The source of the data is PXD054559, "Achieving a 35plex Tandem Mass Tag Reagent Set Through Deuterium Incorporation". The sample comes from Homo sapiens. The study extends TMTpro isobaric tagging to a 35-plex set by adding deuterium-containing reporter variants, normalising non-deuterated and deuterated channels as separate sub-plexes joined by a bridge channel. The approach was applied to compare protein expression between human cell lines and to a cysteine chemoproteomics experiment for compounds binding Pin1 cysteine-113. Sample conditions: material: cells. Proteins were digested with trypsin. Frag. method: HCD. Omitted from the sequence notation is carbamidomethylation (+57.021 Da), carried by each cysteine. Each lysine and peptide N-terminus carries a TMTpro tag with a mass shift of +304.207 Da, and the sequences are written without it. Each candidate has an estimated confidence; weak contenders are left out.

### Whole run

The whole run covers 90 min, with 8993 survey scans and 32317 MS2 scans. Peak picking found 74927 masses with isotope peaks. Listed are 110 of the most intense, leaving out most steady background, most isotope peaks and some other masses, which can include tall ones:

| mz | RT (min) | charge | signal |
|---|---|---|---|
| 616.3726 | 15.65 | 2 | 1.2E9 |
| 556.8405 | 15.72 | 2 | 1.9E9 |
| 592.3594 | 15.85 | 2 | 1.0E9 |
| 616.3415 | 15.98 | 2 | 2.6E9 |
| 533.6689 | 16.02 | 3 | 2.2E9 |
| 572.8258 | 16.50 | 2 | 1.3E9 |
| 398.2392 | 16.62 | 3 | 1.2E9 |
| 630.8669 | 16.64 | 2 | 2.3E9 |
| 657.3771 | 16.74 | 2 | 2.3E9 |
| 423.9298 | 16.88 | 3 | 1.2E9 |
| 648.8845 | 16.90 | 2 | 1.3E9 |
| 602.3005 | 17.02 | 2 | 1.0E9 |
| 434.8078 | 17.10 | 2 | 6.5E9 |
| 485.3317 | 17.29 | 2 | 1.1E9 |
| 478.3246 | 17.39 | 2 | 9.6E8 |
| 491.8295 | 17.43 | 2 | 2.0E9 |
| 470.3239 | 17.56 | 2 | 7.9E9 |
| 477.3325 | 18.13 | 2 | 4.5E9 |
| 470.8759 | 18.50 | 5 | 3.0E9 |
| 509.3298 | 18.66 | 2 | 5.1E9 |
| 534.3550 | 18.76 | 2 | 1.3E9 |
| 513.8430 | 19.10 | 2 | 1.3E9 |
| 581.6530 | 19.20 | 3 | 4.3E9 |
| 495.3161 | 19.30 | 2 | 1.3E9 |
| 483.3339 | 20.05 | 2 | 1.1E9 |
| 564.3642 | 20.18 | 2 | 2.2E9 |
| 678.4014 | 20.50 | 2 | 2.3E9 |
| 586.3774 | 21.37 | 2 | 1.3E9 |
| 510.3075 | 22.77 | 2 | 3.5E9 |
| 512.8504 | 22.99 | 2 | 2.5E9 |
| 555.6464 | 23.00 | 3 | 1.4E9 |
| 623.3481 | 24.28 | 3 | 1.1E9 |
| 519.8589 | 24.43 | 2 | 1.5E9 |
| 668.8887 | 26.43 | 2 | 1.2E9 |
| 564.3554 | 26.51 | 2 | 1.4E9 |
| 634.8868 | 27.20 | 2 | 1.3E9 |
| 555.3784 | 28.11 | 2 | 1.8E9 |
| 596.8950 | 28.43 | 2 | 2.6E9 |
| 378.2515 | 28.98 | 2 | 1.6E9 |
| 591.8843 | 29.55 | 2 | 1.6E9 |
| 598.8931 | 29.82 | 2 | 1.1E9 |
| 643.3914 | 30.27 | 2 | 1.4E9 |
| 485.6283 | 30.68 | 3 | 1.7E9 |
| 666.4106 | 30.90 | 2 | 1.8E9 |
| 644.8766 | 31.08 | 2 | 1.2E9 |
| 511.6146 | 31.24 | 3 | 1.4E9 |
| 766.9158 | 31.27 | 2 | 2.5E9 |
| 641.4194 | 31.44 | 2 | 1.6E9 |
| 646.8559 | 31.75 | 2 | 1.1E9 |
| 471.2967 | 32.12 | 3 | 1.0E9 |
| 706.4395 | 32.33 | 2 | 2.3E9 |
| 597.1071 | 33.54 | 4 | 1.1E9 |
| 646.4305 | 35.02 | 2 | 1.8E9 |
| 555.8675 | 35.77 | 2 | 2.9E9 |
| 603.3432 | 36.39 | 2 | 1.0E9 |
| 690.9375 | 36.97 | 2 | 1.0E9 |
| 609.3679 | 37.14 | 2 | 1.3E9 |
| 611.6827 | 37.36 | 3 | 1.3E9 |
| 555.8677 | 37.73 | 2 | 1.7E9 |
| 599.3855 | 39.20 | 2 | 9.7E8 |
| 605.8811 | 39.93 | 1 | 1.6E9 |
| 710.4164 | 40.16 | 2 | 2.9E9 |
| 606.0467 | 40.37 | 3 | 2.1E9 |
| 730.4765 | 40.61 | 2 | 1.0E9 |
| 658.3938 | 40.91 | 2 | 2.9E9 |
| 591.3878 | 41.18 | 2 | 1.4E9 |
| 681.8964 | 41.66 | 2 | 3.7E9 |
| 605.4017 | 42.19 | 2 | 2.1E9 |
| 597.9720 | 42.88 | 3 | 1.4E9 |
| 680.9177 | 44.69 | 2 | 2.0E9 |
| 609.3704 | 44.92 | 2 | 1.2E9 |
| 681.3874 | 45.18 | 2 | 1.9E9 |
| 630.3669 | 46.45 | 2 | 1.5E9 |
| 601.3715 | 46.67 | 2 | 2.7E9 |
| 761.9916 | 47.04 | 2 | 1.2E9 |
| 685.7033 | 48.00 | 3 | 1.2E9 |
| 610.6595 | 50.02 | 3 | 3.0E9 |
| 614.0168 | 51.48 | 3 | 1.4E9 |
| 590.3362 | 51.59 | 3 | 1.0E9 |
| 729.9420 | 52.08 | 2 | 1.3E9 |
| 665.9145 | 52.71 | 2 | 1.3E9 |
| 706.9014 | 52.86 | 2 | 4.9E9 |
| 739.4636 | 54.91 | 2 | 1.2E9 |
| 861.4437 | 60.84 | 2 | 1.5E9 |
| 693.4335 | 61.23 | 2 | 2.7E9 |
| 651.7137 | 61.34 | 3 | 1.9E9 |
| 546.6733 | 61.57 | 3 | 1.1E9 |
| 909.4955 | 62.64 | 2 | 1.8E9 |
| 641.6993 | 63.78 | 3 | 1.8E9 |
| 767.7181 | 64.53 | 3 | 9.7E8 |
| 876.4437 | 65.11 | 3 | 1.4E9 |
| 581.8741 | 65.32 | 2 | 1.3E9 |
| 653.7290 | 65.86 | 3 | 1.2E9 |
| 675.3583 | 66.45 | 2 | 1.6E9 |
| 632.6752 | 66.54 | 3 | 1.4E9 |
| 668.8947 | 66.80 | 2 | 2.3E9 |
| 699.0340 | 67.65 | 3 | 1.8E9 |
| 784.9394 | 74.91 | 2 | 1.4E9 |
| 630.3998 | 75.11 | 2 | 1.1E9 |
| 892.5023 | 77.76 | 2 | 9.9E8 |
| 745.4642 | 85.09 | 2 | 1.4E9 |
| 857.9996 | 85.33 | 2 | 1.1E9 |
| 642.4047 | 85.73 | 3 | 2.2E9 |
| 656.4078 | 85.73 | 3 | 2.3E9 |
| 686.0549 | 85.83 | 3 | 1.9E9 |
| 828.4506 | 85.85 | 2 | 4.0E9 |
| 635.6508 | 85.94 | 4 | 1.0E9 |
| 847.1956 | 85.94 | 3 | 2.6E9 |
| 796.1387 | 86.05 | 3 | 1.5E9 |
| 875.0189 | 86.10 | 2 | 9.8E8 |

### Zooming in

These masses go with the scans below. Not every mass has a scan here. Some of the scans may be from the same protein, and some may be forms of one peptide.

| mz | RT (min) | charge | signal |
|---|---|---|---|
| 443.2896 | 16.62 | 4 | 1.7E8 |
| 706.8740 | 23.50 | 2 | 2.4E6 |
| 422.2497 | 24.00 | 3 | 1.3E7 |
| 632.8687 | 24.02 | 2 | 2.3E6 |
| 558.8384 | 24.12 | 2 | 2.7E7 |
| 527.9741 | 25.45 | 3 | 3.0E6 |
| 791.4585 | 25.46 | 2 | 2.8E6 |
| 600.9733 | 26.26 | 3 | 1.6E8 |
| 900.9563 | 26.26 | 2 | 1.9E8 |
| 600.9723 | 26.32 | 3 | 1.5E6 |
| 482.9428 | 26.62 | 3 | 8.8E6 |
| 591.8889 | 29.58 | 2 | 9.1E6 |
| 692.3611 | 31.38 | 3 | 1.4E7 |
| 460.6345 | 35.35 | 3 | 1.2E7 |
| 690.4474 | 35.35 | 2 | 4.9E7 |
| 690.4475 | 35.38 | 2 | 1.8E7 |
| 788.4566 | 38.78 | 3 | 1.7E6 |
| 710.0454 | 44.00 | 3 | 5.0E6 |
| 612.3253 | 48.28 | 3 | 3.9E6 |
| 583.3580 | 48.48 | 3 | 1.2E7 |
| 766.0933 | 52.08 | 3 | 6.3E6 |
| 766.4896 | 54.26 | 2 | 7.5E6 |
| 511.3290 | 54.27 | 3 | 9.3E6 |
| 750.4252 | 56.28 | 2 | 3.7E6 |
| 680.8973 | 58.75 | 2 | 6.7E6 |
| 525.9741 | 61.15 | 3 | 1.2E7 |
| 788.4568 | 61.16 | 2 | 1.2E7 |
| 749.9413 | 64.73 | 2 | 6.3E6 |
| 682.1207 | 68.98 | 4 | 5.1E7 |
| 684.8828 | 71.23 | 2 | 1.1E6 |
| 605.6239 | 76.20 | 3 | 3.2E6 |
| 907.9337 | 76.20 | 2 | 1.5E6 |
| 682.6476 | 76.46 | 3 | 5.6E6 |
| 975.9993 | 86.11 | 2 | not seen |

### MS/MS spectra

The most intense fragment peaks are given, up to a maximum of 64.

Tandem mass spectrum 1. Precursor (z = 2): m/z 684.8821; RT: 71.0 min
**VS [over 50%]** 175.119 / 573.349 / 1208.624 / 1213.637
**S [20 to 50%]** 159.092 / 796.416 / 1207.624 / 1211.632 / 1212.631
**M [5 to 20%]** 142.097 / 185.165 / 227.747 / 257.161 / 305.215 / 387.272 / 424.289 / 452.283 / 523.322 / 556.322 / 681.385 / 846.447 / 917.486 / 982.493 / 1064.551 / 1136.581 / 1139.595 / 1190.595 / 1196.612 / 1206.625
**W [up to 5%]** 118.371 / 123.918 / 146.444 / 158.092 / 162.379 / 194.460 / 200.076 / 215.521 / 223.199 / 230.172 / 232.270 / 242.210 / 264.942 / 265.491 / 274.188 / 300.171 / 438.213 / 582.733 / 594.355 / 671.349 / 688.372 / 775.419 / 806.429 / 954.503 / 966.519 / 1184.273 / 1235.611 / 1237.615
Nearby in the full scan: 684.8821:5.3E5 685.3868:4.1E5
Candidate: FAASDWLVR (high, 99%)
What each peak is: y1 175.119 | y2 274.188 | y3 387.272 | y4 573.349 | y5 688.372 | y6 775.419 | y7 846.447 | y8 917.486 | b1 452.283 | b2 523.322 | b3 594.355 | b4 681.385 | b5 796.416 | b6 982.493 | y1-NH3 158.092 | y2-NH3 257.161 | y4-NH3 556.322 | y5-NH3 671.349 | a1 424.289 | a6 954.503 | int WL 300.171 | immonium W 159.092 | cleaved tag 305.215

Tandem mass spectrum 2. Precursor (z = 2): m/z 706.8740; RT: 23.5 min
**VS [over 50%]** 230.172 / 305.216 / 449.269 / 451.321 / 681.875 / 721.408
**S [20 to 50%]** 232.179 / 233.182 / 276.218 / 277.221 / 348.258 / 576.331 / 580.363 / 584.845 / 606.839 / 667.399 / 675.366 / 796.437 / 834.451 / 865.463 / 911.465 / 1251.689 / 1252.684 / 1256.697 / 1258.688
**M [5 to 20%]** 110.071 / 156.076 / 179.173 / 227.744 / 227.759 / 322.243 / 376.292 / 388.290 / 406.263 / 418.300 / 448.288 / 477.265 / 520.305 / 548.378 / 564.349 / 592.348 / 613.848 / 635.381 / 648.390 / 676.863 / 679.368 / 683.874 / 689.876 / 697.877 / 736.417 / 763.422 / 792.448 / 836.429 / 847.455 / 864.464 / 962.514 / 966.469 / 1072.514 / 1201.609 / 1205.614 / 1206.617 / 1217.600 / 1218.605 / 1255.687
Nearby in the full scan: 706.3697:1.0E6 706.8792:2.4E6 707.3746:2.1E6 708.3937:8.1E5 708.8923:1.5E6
Candidate: unidentified

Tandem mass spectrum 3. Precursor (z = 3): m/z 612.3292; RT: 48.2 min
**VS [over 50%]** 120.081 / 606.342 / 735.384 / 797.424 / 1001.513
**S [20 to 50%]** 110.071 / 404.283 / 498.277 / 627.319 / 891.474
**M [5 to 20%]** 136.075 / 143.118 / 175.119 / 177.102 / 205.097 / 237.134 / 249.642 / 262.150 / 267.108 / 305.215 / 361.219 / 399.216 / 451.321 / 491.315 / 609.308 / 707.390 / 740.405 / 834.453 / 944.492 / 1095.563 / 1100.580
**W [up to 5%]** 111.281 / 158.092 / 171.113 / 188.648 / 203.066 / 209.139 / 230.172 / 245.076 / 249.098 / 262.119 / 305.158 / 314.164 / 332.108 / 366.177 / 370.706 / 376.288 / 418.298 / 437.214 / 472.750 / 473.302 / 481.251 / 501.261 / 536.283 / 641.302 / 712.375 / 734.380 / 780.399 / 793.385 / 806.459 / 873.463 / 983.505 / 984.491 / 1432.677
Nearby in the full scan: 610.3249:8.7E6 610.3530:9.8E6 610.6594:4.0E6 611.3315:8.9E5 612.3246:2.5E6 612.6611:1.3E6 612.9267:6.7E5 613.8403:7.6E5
Candidate: VSDEVGFGLEHVSR (fairly high, 90%)
What each peak is: y1 175.119 | y2 262.150 | y3 361.219 | y4 498.277 | y4^2 249.642 | y5 627.319 | y5^2 314.164 | y6 740.405 | y6^2 370.706 | y7 797.424 | y7^2 399.216 | y8 944.492 | y8^2 472.750 | y9 1001.513 | y9^2 501.261 | y10 1100.580 | b1 404.283 | b2 491.315 | b3 606.342 | b4 735.384 | b5 834.453 | b6 891.474 | b8 1095.563 | y1-NH3 158.092 | y4-NH3 481.251 | y5-H2O 609.308 | y5-H2O^2 305.158 | y7-NH3 780.399 | y9-H2O 983.505 | y9-NH3 984.491 | b2-H2O 473.302 | b6-H2O 873.463 | a1 376.288 | a4 707.390 | a5 806.459 | int GL-CO 143.118 | int GL 171.113 | int GF-CO 177.102 | int SD 203.066 | int GF 205.097 | int HV-CO 209.139 | int HV 237.134 | int DE 245.076 | int EH-H2O 249.098 | int GFG 262.119 | int EH 267.108 | int SDE 332.108 | int EHV 366.177 | int GLEH 437.214 | immonium H 110.071 | immonium F 120.081 | cleaved tag 305.215

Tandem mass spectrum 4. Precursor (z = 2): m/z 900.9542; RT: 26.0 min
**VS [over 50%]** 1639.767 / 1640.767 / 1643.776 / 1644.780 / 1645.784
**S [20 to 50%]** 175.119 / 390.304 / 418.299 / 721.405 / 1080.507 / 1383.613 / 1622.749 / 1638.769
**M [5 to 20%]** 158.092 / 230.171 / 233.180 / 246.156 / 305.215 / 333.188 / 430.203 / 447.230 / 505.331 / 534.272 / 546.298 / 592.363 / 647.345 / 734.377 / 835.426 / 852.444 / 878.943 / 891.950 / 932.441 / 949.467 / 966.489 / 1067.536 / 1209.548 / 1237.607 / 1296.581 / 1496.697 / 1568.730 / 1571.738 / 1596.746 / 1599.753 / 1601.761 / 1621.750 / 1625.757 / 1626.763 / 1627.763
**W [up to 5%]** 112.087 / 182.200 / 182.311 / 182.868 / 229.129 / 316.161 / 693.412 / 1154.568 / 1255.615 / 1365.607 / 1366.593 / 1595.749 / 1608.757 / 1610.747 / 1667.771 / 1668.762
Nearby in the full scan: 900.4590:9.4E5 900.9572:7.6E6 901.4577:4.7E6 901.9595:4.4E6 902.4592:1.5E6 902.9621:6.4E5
Candidate: LSSEMNTSTVNSAR (high, 99%)
What each peak is: y1 175.119 | y2 246.156 | y3 333.188 | y4 447.230 | y5 546.298 | y6 647.345 | y7 734.377 | y8 835.426 | y9 949.467 | y10 1080.507 | y11 1209.548 | y12 1296.581 | y13 1383.613 | b1 418.299 | b2 505.331 | b3 592.363 | b4 721.405 | b5 852.444 | b6 966.489 | b7 1067.536 | b8 1154.568 | b9 1255.615 | y1-NH3 158.092 | y2-NH3 229.129 | y3-NH3 316.161 | y4-NH3 430.203 | y9-NH3 932.441 | y13-H2O 1365.607 | y13-NH3 1366.593 | b9-H2O 1237.607 | a1 390.304 | a4 693.412 | parent-H2O^2 891.950 | immonium R-NH3 112.087 | cleaved tag 305.215

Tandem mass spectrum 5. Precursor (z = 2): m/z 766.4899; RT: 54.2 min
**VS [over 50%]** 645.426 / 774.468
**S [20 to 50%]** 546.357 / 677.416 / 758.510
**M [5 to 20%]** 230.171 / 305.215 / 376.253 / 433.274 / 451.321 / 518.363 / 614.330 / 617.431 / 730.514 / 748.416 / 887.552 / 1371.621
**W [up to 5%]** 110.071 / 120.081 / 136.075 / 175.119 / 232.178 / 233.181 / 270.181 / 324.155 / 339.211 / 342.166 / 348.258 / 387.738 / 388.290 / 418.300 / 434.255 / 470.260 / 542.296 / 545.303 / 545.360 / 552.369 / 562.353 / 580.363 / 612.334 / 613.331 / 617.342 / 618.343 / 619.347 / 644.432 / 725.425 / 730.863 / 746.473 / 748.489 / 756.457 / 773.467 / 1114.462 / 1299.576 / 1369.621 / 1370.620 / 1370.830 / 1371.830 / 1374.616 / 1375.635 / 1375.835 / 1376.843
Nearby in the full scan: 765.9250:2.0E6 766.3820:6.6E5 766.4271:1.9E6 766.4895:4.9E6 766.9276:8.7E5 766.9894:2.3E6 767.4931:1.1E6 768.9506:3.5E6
Candidate: AGLVIPPEK (high, 99%)
What each peak is: y1 451.321 | y2 580.363 | y3 677.416 | y4 774.468 | y4^2 387.738 | y5 887.552 | b1 376.253 | b2 433.274 | b3 546.357 | b4 645.426 | b5 758.510 | y2-H2O 562.353 | y4-H2O 756.457 | a1 348.258 | a3 518.363 | a4 617.431 | a5 730.514 | int GLV 270.181 | int PPE 324.155 | cleaved tag 305.215

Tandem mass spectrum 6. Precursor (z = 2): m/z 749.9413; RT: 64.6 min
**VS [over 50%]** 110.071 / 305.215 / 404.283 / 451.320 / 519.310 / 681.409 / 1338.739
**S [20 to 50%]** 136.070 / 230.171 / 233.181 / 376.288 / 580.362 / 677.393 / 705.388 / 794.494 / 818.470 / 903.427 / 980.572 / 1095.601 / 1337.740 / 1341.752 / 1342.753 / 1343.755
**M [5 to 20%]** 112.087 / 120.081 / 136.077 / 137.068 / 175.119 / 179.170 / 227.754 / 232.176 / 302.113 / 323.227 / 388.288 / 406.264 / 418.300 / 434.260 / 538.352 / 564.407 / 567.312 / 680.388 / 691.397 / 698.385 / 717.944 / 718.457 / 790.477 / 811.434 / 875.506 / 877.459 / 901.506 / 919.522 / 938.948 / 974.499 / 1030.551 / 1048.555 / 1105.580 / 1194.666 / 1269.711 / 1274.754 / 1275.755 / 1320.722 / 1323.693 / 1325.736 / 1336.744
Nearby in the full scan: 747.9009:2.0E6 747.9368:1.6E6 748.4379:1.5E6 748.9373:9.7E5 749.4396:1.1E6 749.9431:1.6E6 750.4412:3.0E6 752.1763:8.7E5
Candidate: VDWLTEK (high, 99%)
What each peak is: y1 451.320 | y2 580.362 | y3 681.409 | y4 794.494 | y5 980.572 | y6 1095.601 | b1 404.283 | b2 519.310 | b3 705.388 | b4 818.470 | b5 919.522 | b6 1048.555 | b5-H2O 901.506 | b6-H2O 1030.551 | a1 376.288 | a3 677.393 | a4 790.477 | int DW 302.113 | cleaved tag 305.215

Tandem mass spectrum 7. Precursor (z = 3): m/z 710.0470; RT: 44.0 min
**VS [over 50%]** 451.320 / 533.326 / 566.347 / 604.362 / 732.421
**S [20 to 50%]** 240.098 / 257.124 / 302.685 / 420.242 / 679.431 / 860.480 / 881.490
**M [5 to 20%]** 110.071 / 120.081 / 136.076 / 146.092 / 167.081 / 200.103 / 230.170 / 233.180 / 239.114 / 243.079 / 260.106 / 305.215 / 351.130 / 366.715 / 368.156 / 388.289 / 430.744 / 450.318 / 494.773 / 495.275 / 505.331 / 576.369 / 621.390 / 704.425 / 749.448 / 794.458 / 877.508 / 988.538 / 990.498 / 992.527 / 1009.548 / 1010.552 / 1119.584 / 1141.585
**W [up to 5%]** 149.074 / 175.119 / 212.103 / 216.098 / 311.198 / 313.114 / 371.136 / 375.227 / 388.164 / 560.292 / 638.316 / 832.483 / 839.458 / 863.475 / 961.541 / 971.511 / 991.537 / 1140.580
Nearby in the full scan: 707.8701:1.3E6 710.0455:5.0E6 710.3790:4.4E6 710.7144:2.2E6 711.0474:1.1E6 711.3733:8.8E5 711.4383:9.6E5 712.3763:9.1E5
Candidate: DLAQQQMQSDLDK (high, 99%)
What each peak is: y1 451.320 | y2 566.347 | y3 679.431 | y4 794.458 | y5 881.490 | y6 1009.548 | y7 1140.580 | b1 420.242 | b2 533.326 | b3 604.362 | b4 732.421 | b5 860.480 | b6 988.538 | b7 1119.584 | y5-H2O 863.475 | y6-H2O 991.537 | y6-NH3 992.527 | b6-NH3 971.511 | a2 505.331 | a3 576.369 | a4 704.425 | a5 832.483 | int AQ 200.103 | int QS 216.098 | int QQ 257.124 | int QM 260.106 | int QQM 388.164 | cleaved tag 305.215 | y6 13C 1010.552 | y7 13C 1141.585

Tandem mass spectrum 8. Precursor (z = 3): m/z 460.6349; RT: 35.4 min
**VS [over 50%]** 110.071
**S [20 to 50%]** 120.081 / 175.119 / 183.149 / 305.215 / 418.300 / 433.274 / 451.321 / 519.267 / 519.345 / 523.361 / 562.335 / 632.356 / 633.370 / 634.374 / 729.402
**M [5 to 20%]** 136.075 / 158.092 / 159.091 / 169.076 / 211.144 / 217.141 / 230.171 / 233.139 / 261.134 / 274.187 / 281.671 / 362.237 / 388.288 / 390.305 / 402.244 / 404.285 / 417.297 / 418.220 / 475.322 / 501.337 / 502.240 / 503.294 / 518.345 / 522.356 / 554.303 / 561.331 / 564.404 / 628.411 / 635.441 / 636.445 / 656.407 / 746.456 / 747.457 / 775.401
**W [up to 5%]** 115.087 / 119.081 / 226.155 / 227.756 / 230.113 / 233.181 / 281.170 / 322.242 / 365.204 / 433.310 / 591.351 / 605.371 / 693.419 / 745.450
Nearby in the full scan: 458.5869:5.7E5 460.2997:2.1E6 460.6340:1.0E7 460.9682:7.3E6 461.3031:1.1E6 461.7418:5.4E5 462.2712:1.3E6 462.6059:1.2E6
Candidate: QQALLAK (fairly high, 90%)
What each peak is: y1 451.321 | y2 522.356 | y3 635.441 | b1 433.274 | b2 561.331 | b4 745.450 | y1-H2O 433.310 | cleaved tag 305.215

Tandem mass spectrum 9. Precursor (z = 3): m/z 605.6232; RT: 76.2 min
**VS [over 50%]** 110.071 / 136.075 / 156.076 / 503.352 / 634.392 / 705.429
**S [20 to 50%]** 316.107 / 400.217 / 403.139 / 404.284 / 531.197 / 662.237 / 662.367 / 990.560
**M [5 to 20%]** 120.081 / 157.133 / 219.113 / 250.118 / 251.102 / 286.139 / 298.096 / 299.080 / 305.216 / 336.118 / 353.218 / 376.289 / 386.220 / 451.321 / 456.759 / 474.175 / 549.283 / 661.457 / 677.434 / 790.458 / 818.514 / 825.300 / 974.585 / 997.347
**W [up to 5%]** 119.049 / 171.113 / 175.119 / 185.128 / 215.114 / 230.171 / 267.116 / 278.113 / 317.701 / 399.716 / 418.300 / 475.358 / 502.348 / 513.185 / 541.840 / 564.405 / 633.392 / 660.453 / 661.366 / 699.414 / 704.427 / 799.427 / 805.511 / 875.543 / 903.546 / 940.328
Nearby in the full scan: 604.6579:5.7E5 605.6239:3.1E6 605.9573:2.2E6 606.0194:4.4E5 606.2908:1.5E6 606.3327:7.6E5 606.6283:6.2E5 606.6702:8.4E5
Candidate: VVMALGDYMGASCH (high, 99%)
What each peak is: y1 156.076 | y2 316.107 | y3 403.139 | y4 474.175 | y5 531.197 | y6 662.237 | y7 825.300 | y8 940.328 | y9 997.347 | b1 404.284 | b2 503.352 | b3 634.392 | b4 705.429 | b5 818.514 | b6 875.543 | b7 990.560 | y2-H2O 298.096 | y5-H2O 513.185 | a1 376.289 | a2 475.358 | a4 677.434 | int AL-CO 157.133 | int LG 171.113 | int AL 185.128 | int LGD 286.139 | int GDY 336.118 | immonium H 110.071 | immonium Y 136.075 | cleaved tag 305.216

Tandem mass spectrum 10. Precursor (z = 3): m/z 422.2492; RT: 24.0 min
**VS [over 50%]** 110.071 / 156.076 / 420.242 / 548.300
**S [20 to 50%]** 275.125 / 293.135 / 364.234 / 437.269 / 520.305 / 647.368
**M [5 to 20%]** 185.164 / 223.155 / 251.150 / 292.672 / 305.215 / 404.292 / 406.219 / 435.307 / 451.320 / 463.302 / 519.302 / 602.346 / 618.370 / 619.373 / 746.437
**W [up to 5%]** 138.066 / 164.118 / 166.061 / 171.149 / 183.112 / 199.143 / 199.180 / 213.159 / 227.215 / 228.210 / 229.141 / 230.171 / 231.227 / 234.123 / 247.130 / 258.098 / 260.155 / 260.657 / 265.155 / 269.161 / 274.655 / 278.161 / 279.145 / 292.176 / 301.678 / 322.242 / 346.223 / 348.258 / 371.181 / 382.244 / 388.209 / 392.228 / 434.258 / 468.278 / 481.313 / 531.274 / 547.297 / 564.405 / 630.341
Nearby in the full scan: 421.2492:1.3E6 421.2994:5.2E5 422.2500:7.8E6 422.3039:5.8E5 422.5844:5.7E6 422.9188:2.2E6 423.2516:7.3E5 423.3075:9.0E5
Candidate: DQVVILHH (high, 99%)
What each peak is: y1 156.076 | y2 293.135 | y3 406.219 | y4 519.302 | y4^2 260.155 | y5 618.370 | b1 420.242 | b2 548.300 | b3 647.368 | b4 746.437 | y1-H2O 138.066 | y2-H2O 275.125 | y3-H2O 388.209 | b2-NH3 531.274 | b3-NH3 630.341 | a2 520.305 | a3 619.373 | int VV-CO 171.149 | int VI-CO 185.164 | int VV 199.143 | int VI 213.159 | int LH-CO 223.155 | int LH 251.150 | int ILH 364.234 | int VILH 463.302 | immonium H 110.071 | cleaved tag 305.215

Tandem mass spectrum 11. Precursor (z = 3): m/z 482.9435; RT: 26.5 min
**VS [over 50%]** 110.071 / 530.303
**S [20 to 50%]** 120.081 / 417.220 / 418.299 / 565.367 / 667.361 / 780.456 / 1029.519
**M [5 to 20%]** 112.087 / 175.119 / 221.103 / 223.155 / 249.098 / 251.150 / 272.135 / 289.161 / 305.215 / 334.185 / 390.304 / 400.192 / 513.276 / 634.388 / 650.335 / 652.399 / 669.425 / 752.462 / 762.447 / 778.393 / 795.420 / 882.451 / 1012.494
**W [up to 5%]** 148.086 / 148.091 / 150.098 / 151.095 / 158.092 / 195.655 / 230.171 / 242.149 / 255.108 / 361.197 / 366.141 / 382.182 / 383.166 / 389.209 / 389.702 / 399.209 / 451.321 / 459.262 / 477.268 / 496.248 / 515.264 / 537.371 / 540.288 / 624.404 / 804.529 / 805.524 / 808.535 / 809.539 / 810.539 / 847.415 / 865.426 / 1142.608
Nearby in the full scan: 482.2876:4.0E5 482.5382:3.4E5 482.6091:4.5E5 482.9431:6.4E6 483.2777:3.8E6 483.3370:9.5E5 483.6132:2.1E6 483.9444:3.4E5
Candidate: IFSQHLQNR (high, 99%)
What each peak is: y1 175.119 | y2 289.161 | y3 417.220 | y4 530.303 | y5 667.361 | y5^2 334.185 | y6 795.420 | y7 882.451 | y8 1029.519 | y8^2 515.264 | b1 418.299 | b2 565.367 | b3 652.399 | b4 780.456 | b5^2 459.262 | y1-NH3 158.092 | y2-NH3 272.135 | y3-H2O 399.209 | y3-NH3 400.192 | y4-NH3 513.276 | y5-NH3 650.335 | y6-NH3 778.393 | y6-NH3^2 389.702 | y7-NH3 865.426 | y8-NH3 1012.494 | b3-H2O 634.388 | b4-H2O 762.447 | a1 390.304 | a2 537.371 | a3 624.404 | a4 752.462 | parent-NH3^3 477.268 | int HL-CO 223.155 | int LQ 242.149 | int HL 251.150 | immonium H 110.071 | immonium R-NH3 112.087 | immonium F 120.081 | cleaved tag 305.215

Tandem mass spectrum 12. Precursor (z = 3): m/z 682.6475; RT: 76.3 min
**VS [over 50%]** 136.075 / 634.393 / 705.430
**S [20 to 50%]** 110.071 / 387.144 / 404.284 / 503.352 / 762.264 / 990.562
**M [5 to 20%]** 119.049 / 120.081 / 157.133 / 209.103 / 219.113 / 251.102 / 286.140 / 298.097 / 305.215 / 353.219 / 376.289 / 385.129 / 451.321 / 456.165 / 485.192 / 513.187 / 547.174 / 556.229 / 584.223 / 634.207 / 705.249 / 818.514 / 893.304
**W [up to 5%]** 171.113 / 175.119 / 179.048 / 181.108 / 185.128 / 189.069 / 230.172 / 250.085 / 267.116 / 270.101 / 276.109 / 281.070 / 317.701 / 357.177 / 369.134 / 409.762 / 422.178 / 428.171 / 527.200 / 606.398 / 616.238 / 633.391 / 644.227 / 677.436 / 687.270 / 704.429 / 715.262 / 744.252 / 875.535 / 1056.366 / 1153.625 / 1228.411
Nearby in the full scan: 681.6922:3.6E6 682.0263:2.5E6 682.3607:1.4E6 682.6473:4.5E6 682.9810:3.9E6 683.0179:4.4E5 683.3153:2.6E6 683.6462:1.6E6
Compared with scan 9, the neutral mass is about 231.07 Da heavier. Shared peaks include scan 9's b1, b2, b3, b4, b5, b6 and b7. Shifted by that mass: scan 9's y1 to 387.144 (y3 here), y2 to 547.174 (y4 here), y3 to 634.207 (y5 here), y4 to 705.249 (y6 here), y5 to 762.264 (y7 here).
Candidate: VVMALGDYMGASCHAC (high, 99%)
What each peak is: y1 179.048 | y2 250.085 | y3 387.144 | y4 547.174 | y5 634.207 | y6 705.249 | y7 762.264 | y8 893.304 | y9 1056.366 | y11 1228.411 | b1 404.284 | b2 503.352 | b3 634.393 | b4 705.430 | b5 818.514 | b6 875.535 | b7 990.562 | b8 1153.625 | y3-H2O 369.134 | y7-H2O 744.252 | a1 376.289 | a3 606.398 | a4 677.436 | int AL-CO 157.133 | int LG 171.113 | int HA-CO 181.108 | int AL 185.128 | int MG 189.069 | int HA 209.103 | int CH-CO 270.101 | int LGD 286.140 | int CH 298.097 | int ALGD 357.177 | int SCH 385.129 | int ASCH 456.165 | immonium H 110.071 | immonium Y 136.075 | cleaved tag 305.215

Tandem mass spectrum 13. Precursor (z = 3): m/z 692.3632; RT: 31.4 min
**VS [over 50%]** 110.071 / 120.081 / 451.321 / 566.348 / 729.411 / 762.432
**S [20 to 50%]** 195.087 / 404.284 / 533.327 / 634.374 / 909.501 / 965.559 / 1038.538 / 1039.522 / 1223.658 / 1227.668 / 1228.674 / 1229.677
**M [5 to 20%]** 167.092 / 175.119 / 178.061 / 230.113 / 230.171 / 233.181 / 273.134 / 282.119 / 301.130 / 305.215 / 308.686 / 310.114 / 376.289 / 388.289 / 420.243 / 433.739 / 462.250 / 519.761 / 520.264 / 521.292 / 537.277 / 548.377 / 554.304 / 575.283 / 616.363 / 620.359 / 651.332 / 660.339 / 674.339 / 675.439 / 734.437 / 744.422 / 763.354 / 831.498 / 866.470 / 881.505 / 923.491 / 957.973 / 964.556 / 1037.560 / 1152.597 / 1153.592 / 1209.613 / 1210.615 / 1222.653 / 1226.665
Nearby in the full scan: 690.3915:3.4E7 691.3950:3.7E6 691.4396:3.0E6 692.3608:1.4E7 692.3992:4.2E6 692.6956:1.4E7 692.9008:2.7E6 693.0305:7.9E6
Candidate: VETQFQN(deam)GHYDK (high, 98%)
What each peak is: y1 451.321 | y2 566.348 | y3 729.411 | y4 866.470 | y4^2 433.739 | y5 923.491 | y5^2 462.250 | y6^2 519.761 | b1 404.284 | b2 533.327 | b3 634.374 | b4 762.432 | b5 909.501 | b6 1037.560 | b7 1152.597 | b8 1209.613 | y7-NH3^2 575.283 | b3-H2O 616.363 | b4-H2O 744.422 | a1 376.289 | a4 734.437 | a5 881.505 | int GH-CO 167.092 | int GH 195.087 | int TQ 230.113 | int HY-CO 273.134 | int HY 301.130 | int N(deam)GH 310.114 | immonium H 110.071 | immonium F 120.081 | cleaved tag 305.215

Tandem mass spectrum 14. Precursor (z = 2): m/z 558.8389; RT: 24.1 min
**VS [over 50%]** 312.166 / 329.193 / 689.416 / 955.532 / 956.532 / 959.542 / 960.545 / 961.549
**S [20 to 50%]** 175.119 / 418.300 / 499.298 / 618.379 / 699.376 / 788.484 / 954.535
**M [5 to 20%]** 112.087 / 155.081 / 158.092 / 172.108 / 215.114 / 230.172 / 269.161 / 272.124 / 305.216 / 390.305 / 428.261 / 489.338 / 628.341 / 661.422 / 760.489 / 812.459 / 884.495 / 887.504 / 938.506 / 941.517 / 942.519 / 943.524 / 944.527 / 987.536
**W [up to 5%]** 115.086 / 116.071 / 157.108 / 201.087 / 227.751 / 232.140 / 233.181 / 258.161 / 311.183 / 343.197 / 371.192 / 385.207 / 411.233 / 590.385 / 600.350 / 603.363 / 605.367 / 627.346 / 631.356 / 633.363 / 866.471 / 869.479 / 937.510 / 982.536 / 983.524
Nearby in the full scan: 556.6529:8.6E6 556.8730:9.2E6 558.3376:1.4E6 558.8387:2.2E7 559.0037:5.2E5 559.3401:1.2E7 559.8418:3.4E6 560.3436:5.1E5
Candidate: IAEAVPGR (high, 99%)
What each peak is: y1 175.119 | y2 232.140 | y3 329.193 | y4 428.261 | y5 499.298 | y6 628.341 | y7 699.376 | b1 418.300 | b2 489.338 | b3 618.379 | b4 689.416 | b5 788.484 | y1-H2O 157.108 | y1-NH3 158.092 | y2-NH3 215.114 | y3-H2O 311.183 | y3-NH3 312.166 | y4-NH3 411.233 | a1 390.305 | a3 590.385 | a4 661.422 | a5 760.489 | int PG 155.081 | int AE 201.087 | int AEA 272.124 | int AEAV 371.192 | immonium R-NH3 112.087 | cleaved tag 305.216

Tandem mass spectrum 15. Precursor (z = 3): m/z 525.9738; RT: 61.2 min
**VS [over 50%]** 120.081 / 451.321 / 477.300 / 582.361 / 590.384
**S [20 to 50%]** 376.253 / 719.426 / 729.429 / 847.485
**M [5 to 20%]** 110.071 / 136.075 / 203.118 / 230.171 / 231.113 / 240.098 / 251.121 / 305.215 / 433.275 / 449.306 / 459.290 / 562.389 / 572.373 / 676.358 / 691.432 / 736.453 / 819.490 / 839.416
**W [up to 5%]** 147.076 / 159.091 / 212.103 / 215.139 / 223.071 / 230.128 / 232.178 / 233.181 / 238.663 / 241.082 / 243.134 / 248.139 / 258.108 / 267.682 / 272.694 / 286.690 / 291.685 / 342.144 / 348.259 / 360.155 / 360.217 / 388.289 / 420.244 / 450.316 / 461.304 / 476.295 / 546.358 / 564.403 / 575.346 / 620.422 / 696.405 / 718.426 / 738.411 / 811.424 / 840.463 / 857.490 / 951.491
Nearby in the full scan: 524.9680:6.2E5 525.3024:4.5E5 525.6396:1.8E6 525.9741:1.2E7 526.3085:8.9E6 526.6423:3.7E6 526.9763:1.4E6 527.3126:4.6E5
Candidate: ATIEQFMK (high, 99%)
What each peak is: y1 451.321 | y2 582.361 | y2^2 291.685 | y3 729.429 | y4 857.490 | b1 376.253 | b2 477.300 | b3 590.384 | b4 719.426 | b5 847.485 | y4-NH3 840.463 | b2-H2O 459.290 | b3-H2O 572.373 | a1 348.259 | a2 449.306 | a3 562.389 | a4 691.432 | a5 819.490 | int TI 215.139 | int EQ-H2O 240.098 | int IE 243.134 | int EQ 258.108 | immonium F 120.081 | cleaved tag 305.215

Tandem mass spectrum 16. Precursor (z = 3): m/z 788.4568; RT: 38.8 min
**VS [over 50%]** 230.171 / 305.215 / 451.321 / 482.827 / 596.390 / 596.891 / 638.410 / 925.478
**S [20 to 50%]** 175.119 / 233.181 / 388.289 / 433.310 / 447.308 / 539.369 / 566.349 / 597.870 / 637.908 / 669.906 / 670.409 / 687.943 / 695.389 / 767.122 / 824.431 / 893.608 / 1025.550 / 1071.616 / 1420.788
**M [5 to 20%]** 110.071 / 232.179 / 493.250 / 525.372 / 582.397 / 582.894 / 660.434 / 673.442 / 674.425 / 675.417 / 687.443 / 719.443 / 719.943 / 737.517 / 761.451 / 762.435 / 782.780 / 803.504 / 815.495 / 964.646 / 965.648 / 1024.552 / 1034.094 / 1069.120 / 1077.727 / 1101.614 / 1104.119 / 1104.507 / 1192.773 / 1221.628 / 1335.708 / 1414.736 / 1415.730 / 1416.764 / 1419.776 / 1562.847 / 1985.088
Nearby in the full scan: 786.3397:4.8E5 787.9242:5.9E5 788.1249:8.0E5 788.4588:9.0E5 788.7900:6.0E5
Candidate: KGVAINM(ox)VTEEDK isolated at M+1 (high, 99%)
What each peak is: y1 451.321 | y2 566.349 | y3 695.389 | y4 824.431 | y5 925.478 | y6 1024.552 | b1 737.517 | b3 893.608 | b3^2 447.308 | b4 964.646 | b4^2 482.827 | b5 1077.727 | b5^2 539.369 | b6^2 596.390 | b7^2 669.906 | b8^2 719.443 | y1-H2O 433.310 | y8-CH4SO 1221.628 | b9-NH3^2 761.451 | cleaved tag 305.215 | b6^2 13C 596.891 | b7^2 13C 670.409 | b8^2 13C 719.943 | b4 13C 965.648 | y6 13C 1025.550

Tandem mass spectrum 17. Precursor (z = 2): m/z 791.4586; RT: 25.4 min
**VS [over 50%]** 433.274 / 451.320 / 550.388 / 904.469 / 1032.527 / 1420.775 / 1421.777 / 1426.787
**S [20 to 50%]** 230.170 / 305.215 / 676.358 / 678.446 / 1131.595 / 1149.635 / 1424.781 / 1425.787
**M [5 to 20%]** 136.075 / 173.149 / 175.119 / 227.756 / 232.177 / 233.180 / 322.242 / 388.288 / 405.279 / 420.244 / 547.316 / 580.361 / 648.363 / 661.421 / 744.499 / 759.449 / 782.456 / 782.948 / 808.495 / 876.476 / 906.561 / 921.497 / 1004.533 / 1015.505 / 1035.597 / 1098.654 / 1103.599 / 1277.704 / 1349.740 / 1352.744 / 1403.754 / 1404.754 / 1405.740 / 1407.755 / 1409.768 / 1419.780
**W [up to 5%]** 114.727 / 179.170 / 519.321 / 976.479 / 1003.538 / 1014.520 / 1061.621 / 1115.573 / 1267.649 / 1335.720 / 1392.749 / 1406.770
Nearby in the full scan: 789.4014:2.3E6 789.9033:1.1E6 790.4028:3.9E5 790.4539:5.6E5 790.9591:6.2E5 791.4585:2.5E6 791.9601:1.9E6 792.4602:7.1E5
Candidate: QNEDLQVK (high, 99%)
What each peak is: y1 451.320 | y2 550.388 | y3 678.446 | y5 906.561 | y6 1035.597 | y7 1149.635 | b1 433.274 | b2 547.316 | b3 676.358 | b5 904.469 | b6 1032.527 | b7 1131.595 | y3-NH3 661.421 | b6-H2O 1014.520 | b6-NH3 1015.505 | a1 405.279 | a2 519.321 | a3 648.363 | a5 876.476 | a6 1004.533 | a7 1103.599 | parent-H2O^2 782.456 | parent-NH3^2 782.948 | cleaved tag 305.215

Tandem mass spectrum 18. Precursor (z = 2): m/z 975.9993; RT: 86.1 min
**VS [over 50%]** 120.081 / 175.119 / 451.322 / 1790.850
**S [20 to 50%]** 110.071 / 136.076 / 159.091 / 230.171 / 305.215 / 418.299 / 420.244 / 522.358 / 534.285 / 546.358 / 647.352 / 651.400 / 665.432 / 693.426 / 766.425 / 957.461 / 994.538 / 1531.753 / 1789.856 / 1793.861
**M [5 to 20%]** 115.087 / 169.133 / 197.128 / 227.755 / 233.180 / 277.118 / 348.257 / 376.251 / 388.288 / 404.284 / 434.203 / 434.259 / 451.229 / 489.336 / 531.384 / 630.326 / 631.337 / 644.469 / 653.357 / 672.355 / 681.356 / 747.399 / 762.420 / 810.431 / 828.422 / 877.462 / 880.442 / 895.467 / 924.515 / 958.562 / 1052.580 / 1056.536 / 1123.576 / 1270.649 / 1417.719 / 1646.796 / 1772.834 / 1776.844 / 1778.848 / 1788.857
Candidate: DNFFEVFTPVFER (high, 99%)
What each peak is: y1 175.119 | y3 451.229 | y5 647.352 | y7 895.467 | y8 994.538 | y9 1123.576 | y10 1270.649 | y11 1417.719 | y12 1531.753 | b1 420.244 | b2 534.285 | b3 681.356 | b4 828.422 | b5 957.461 | b6 1056.536 | y3-NH3 434.203 | y5-NH3 630.326 | y7-H2O 877.462 | a3 653.357 | immonium F 120.081 | cleaved tag 305.215

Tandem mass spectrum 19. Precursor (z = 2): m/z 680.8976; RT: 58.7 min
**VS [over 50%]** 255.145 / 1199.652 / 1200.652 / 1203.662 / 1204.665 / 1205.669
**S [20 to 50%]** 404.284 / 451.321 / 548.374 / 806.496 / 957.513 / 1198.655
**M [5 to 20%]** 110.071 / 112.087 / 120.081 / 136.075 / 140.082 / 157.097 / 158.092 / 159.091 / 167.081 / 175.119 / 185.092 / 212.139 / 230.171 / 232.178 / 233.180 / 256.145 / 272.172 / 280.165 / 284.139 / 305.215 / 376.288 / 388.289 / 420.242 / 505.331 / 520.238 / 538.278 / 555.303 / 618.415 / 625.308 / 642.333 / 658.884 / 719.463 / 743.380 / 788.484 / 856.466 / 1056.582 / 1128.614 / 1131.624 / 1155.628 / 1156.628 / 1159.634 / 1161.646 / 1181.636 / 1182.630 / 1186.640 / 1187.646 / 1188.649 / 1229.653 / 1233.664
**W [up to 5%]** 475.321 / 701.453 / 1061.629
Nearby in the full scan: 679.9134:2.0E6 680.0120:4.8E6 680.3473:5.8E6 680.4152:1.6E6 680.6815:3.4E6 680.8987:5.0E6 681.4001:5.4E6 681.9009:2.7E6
Candidate: VTLTSPWPR (high, 99%)
What each peak is: y1 175.119 | y2 272.172 | y4 555.303 | y5 642.333 | y6 743.380 | y7 856.466 | y8 957.513 | b1 404.284 | b2 505.331 | b3 618.415 | b4 719.463 | b5 806.496 | y1-NH3 158.092 | y2-NH3 255.145 | y4-NH3 538.278 | y5-NH3 625.308 | b4-H2O 701.453 | b5-H2O 788.484 | a1 376.288 | immonium R-NH3 112.087 | immonium W 159.091 | cleaved tag 305.215

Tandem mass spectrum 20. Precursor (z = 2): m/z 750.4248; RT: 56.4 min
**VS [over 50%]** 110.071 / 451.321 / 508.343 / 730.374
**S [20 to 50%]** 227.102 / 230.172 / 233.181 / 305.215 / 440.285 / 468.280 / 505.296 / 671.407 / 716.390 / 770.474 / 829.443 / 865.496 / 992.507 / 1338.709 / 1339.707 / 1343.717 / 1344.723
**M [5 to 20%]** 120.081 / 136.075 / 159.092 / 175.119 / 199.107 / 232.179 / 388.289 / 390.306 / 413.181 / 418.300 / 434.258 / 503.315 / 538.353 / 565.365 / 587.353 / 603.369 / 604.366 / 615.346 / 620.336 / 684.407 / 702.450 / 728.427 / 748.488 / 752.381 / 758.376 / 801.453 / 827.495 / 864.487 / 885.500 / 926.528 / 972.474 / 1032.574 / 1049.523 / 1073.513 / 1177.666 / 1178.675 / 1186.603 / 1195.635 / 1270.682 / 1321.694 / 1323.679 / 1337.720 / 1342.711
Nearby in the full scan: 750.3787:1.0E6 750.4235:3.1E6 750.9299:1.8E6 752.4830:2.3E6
Candidate: YFDVYGK (high, 99%)
What each peak is: y1 451.321 | y2 508.343 | y3 671.407 | y4 770.474 | y5 885.500 | y6 1032.574 | b1 468.280 | b2 615.346 | b3 730.374 | b4 829.443 | b5 992.507 | b6 1049.523 | a1 440.285 | a2 587.353 | a4 801.453 | immonium F 120.081 | immonium Y 136.075 | cleaved tag 305.215

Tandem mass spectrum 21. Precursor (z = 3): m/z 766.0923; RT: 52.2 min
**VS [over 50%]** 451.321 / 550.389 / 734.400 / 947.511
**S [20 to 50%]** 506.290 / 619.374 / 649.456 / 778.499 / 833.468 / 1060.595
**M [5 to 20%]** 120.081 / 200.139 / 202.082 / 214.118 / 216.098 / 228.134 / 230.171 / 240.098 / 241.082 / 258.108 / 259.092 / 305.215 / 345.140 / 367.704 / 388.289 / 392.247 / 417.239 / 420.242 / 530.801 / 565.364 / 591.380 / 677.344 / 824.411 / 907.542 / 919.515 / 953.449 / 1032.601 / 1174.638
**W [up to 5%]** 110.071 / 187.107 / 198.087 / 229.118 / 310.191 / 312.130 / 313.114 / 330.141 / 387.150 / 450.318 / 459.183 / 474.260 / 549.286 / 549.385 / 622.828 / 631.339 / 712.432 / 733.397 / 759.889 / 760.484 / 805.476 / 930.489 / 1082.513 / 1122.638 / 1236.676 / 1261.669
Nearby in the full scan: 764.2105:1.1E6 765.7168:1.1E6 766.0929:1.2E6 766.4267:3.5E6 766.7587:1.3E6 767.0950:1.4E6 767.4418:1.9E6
Candidate: SNIDVNINSQEEVVK (high, 99%)
What each peak is: y1 451.321 | y2 550.389 | y3 649.456 | y4 778.499 | y5 907.542 | y7 1122.638 | y8 1236.676 | b1 392.247 | b2 506.290 | b3 619.374 | b4 734.400 | b5 833.468 | b6 947.511 | b7 1060.595 | b8 1174.638 | b9 1261.669 | y4-H2O 760.484 | b6-NH3 930.489 | a3 591.380 | a5 805.476 | a6 919.515 | a7 1032.601 | int SQ-H2O 198.087 | int NI-CO 200.139 | int NS 202.082 | int VN 214.118 | int SQ 216.098 | int NI 228.134 | int ID 229.118 | int QE-H2O 240.098 | int EE-H2O 241.082 | int QE 258.108 | int EE 259.092 | int NSQ-H2O 312.130 | int NSQ 330.141 | int SQE 345.140 | int QEE 387.150 | int NSQE 459.183 | cleaved tag 305.215
Likely interfering peptide: DEQFEQCVQNFNK/3 at m/z 765.38, with b2 549.286 | y2 565.364 | b3 677.344 | y3 712.432 | b4 824.411 | b5 953.449

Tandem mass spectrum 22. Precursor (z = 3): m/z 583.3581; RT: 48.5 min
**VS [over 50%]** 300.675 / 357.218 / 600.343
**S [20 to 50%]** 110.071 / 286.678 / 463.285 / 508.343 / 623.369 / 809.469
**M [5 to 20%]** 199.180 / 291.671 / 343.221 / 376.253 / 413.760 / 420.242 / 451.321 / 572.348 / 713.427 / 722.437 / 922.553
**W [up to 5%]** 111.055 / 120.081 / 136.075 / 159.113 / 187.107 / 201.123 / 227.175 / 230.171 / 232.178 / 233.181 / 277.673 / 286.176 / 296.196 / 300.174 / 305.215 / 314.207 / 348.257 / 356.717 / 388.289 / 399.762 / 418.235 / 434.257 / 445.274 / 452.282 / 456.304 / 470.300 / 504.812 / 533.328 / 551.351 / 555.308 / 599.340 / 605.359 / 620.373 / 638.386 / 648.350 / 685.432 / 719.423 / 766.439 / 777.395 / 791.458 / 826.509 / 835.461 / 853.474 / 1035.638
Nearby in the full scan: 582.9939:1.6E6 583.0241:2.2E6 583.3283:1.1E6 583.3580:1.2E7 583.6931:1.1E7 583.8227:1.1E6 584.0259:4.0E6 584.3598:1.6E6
Candidate: ASHILISVDGK (high, 99%)
What each peak is: y1 451.321 | y2 508.343 | y3 623.369 | y4 722.437 | y5 809.469 | y6 922.553 | y7 1035.638 | b1 376.253 | b2 463.285 | b3 600.343 | b3^2 300.675 | b4 713.427 | b4^2 357.218 | b5 826.509 | b5^2 413.760 | b6^2 470.300 | y3-H2O 605.359 | y5-H2O 791.458 | b2-H2O 445.274 | b3-H2O^2 291.671 | b7-H2O^2 504.812 | a1 348.257 | a3 572.348 | a4 685.432 | int SV-CO 159.113 | int SV 187.107 | int IL-CO 199.180 | int IS 201.123 | int IL 227.175 | int LIS-H2O 296.196 | int LIS 314.207 | immonium H 110.071 | cleaved tag 305.215

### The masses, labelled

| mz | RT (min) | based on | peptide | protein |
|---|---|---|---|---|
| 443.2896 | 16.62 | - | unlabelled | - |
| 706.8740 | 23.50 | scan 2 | unlabelled | - |
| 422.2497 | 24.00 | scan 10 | DQVVILHH | NAT10 |
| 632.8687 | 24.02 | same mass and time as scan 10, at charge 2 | DQVVILHH | NAT10 |
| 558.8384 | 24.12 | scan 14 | IAEAVPGR | DNAJC2 |
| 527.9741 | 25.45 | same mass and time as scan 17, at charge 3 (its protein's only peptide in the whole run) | QNEDLQVK | GLE1 (rests on one peptide) |
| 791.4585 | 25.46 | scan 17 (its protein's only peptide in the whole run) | QNEDLQVK | GLE1 (rests on one peptide) |
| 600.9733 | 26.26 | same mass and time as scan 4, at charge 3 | LSSEMNTSTVNSAR | LMNB1 |
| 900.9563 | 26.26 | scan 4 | LSSEMNTSTVNSAR | LMNB1 |
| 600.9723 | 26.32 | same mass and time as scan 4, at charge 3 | LSSEMNTSTVNSAR | LMNB1 |
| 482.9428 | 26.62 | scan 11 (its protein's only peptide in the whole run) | IFSQHLQNR | PITRM1 (rests on one peptide) |
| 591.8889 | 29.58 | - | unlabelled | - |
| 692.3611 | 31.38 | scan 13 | VETQFQN(deam)GHYDK | ACACA |
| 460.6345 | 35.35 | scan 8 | QQALLAK | DNAJC2 |
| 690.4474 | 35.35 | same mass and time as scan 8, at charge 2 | QQALLAK | DNAJC2 |
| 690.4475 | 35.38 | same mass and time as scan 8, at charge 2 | QQALLAK | DNAJC2 |
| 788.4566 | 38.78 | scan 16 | KGVAINM(ox)VTEEDK isolated at M+1 | EIF4A1 |
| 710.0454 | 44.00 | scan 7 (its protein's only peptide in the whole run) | DLAQQQMQSDLDK | CROCC (rests on one peptide) |
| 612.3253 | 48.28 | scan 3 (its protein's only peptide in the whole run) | VSDEVGFGLEHVSR | PACS1 (rests on one peptide) |
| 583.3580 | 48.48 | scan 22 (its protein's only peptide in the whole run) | ASHILISVDGK | STRADA (rests on one peptide) |
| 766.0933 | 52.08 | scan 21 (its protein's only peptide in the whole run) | SNIDVNINSQEEVVK | EPB41L5 (rests on one peptide) |
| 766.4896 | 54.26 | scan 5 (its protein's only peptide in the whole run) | AGLVIPPEK | MRPL45 (rests on one peptide) |
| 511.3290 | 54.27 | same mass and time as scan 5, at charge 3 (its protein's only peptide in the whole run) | AGLVIPPEK | MRPL45 (rests on one peptide) |
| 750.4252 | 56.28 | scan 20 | YFDVYGK | GLCE |
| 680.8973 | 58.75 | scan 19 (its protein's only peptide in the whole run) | VTLTSPWPR | GHDC (rests on one peptide) |
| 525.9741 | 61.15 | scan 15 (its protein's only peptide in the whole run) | ATIEQFMK | BAG1 (rests on one peptide) |
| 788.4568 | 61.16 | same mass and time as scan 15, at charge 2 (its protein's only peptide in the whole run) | ATIEQFMK | BAG1 (rests on one peptide) |
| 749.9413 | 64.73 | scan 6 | VDWLTEK | EIF4A1 (or a close relative) |
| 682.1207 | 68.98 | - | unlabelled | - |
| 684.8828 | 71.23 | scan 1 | FAASDWLVR | GLCE |
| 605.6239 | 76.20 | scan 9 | VVMALGDYMGASCH | EIF4A1 |
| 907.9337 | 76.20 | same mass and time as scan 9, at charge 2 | VVMALGDYMGASCH | EIF4A1 |
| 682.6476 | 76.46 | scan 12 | VVMALGDYMGASCHAC | EIF4A1 |
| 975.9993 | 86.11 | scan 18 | DNFFEVFTPVFER | DNAJC2 |

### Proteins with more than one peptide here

- Scans 1 and 20: 2 peptides of D-glucuronyl C5-epimerase (GLCE, O94923). These scans cover residues 136-142 and 406-414 of its 617 residues.
- Scans 6, 9, 12 and 16: 4 peptides of Eukaryotic initiation factor 4A-I (EIF4A1, P60842). These scans cover residues 119-134, 285-291 and 369-381 of its 406 residues. 1 of the peptides could also come from a close relative.
- Scans 8, 14 and 18: 3 peptides of DnaJ homolog subfamily C member 2 (DNAJC2, Q99543). These scans cover residues 176-188, 333-339 and 580-587 of its 621 residues.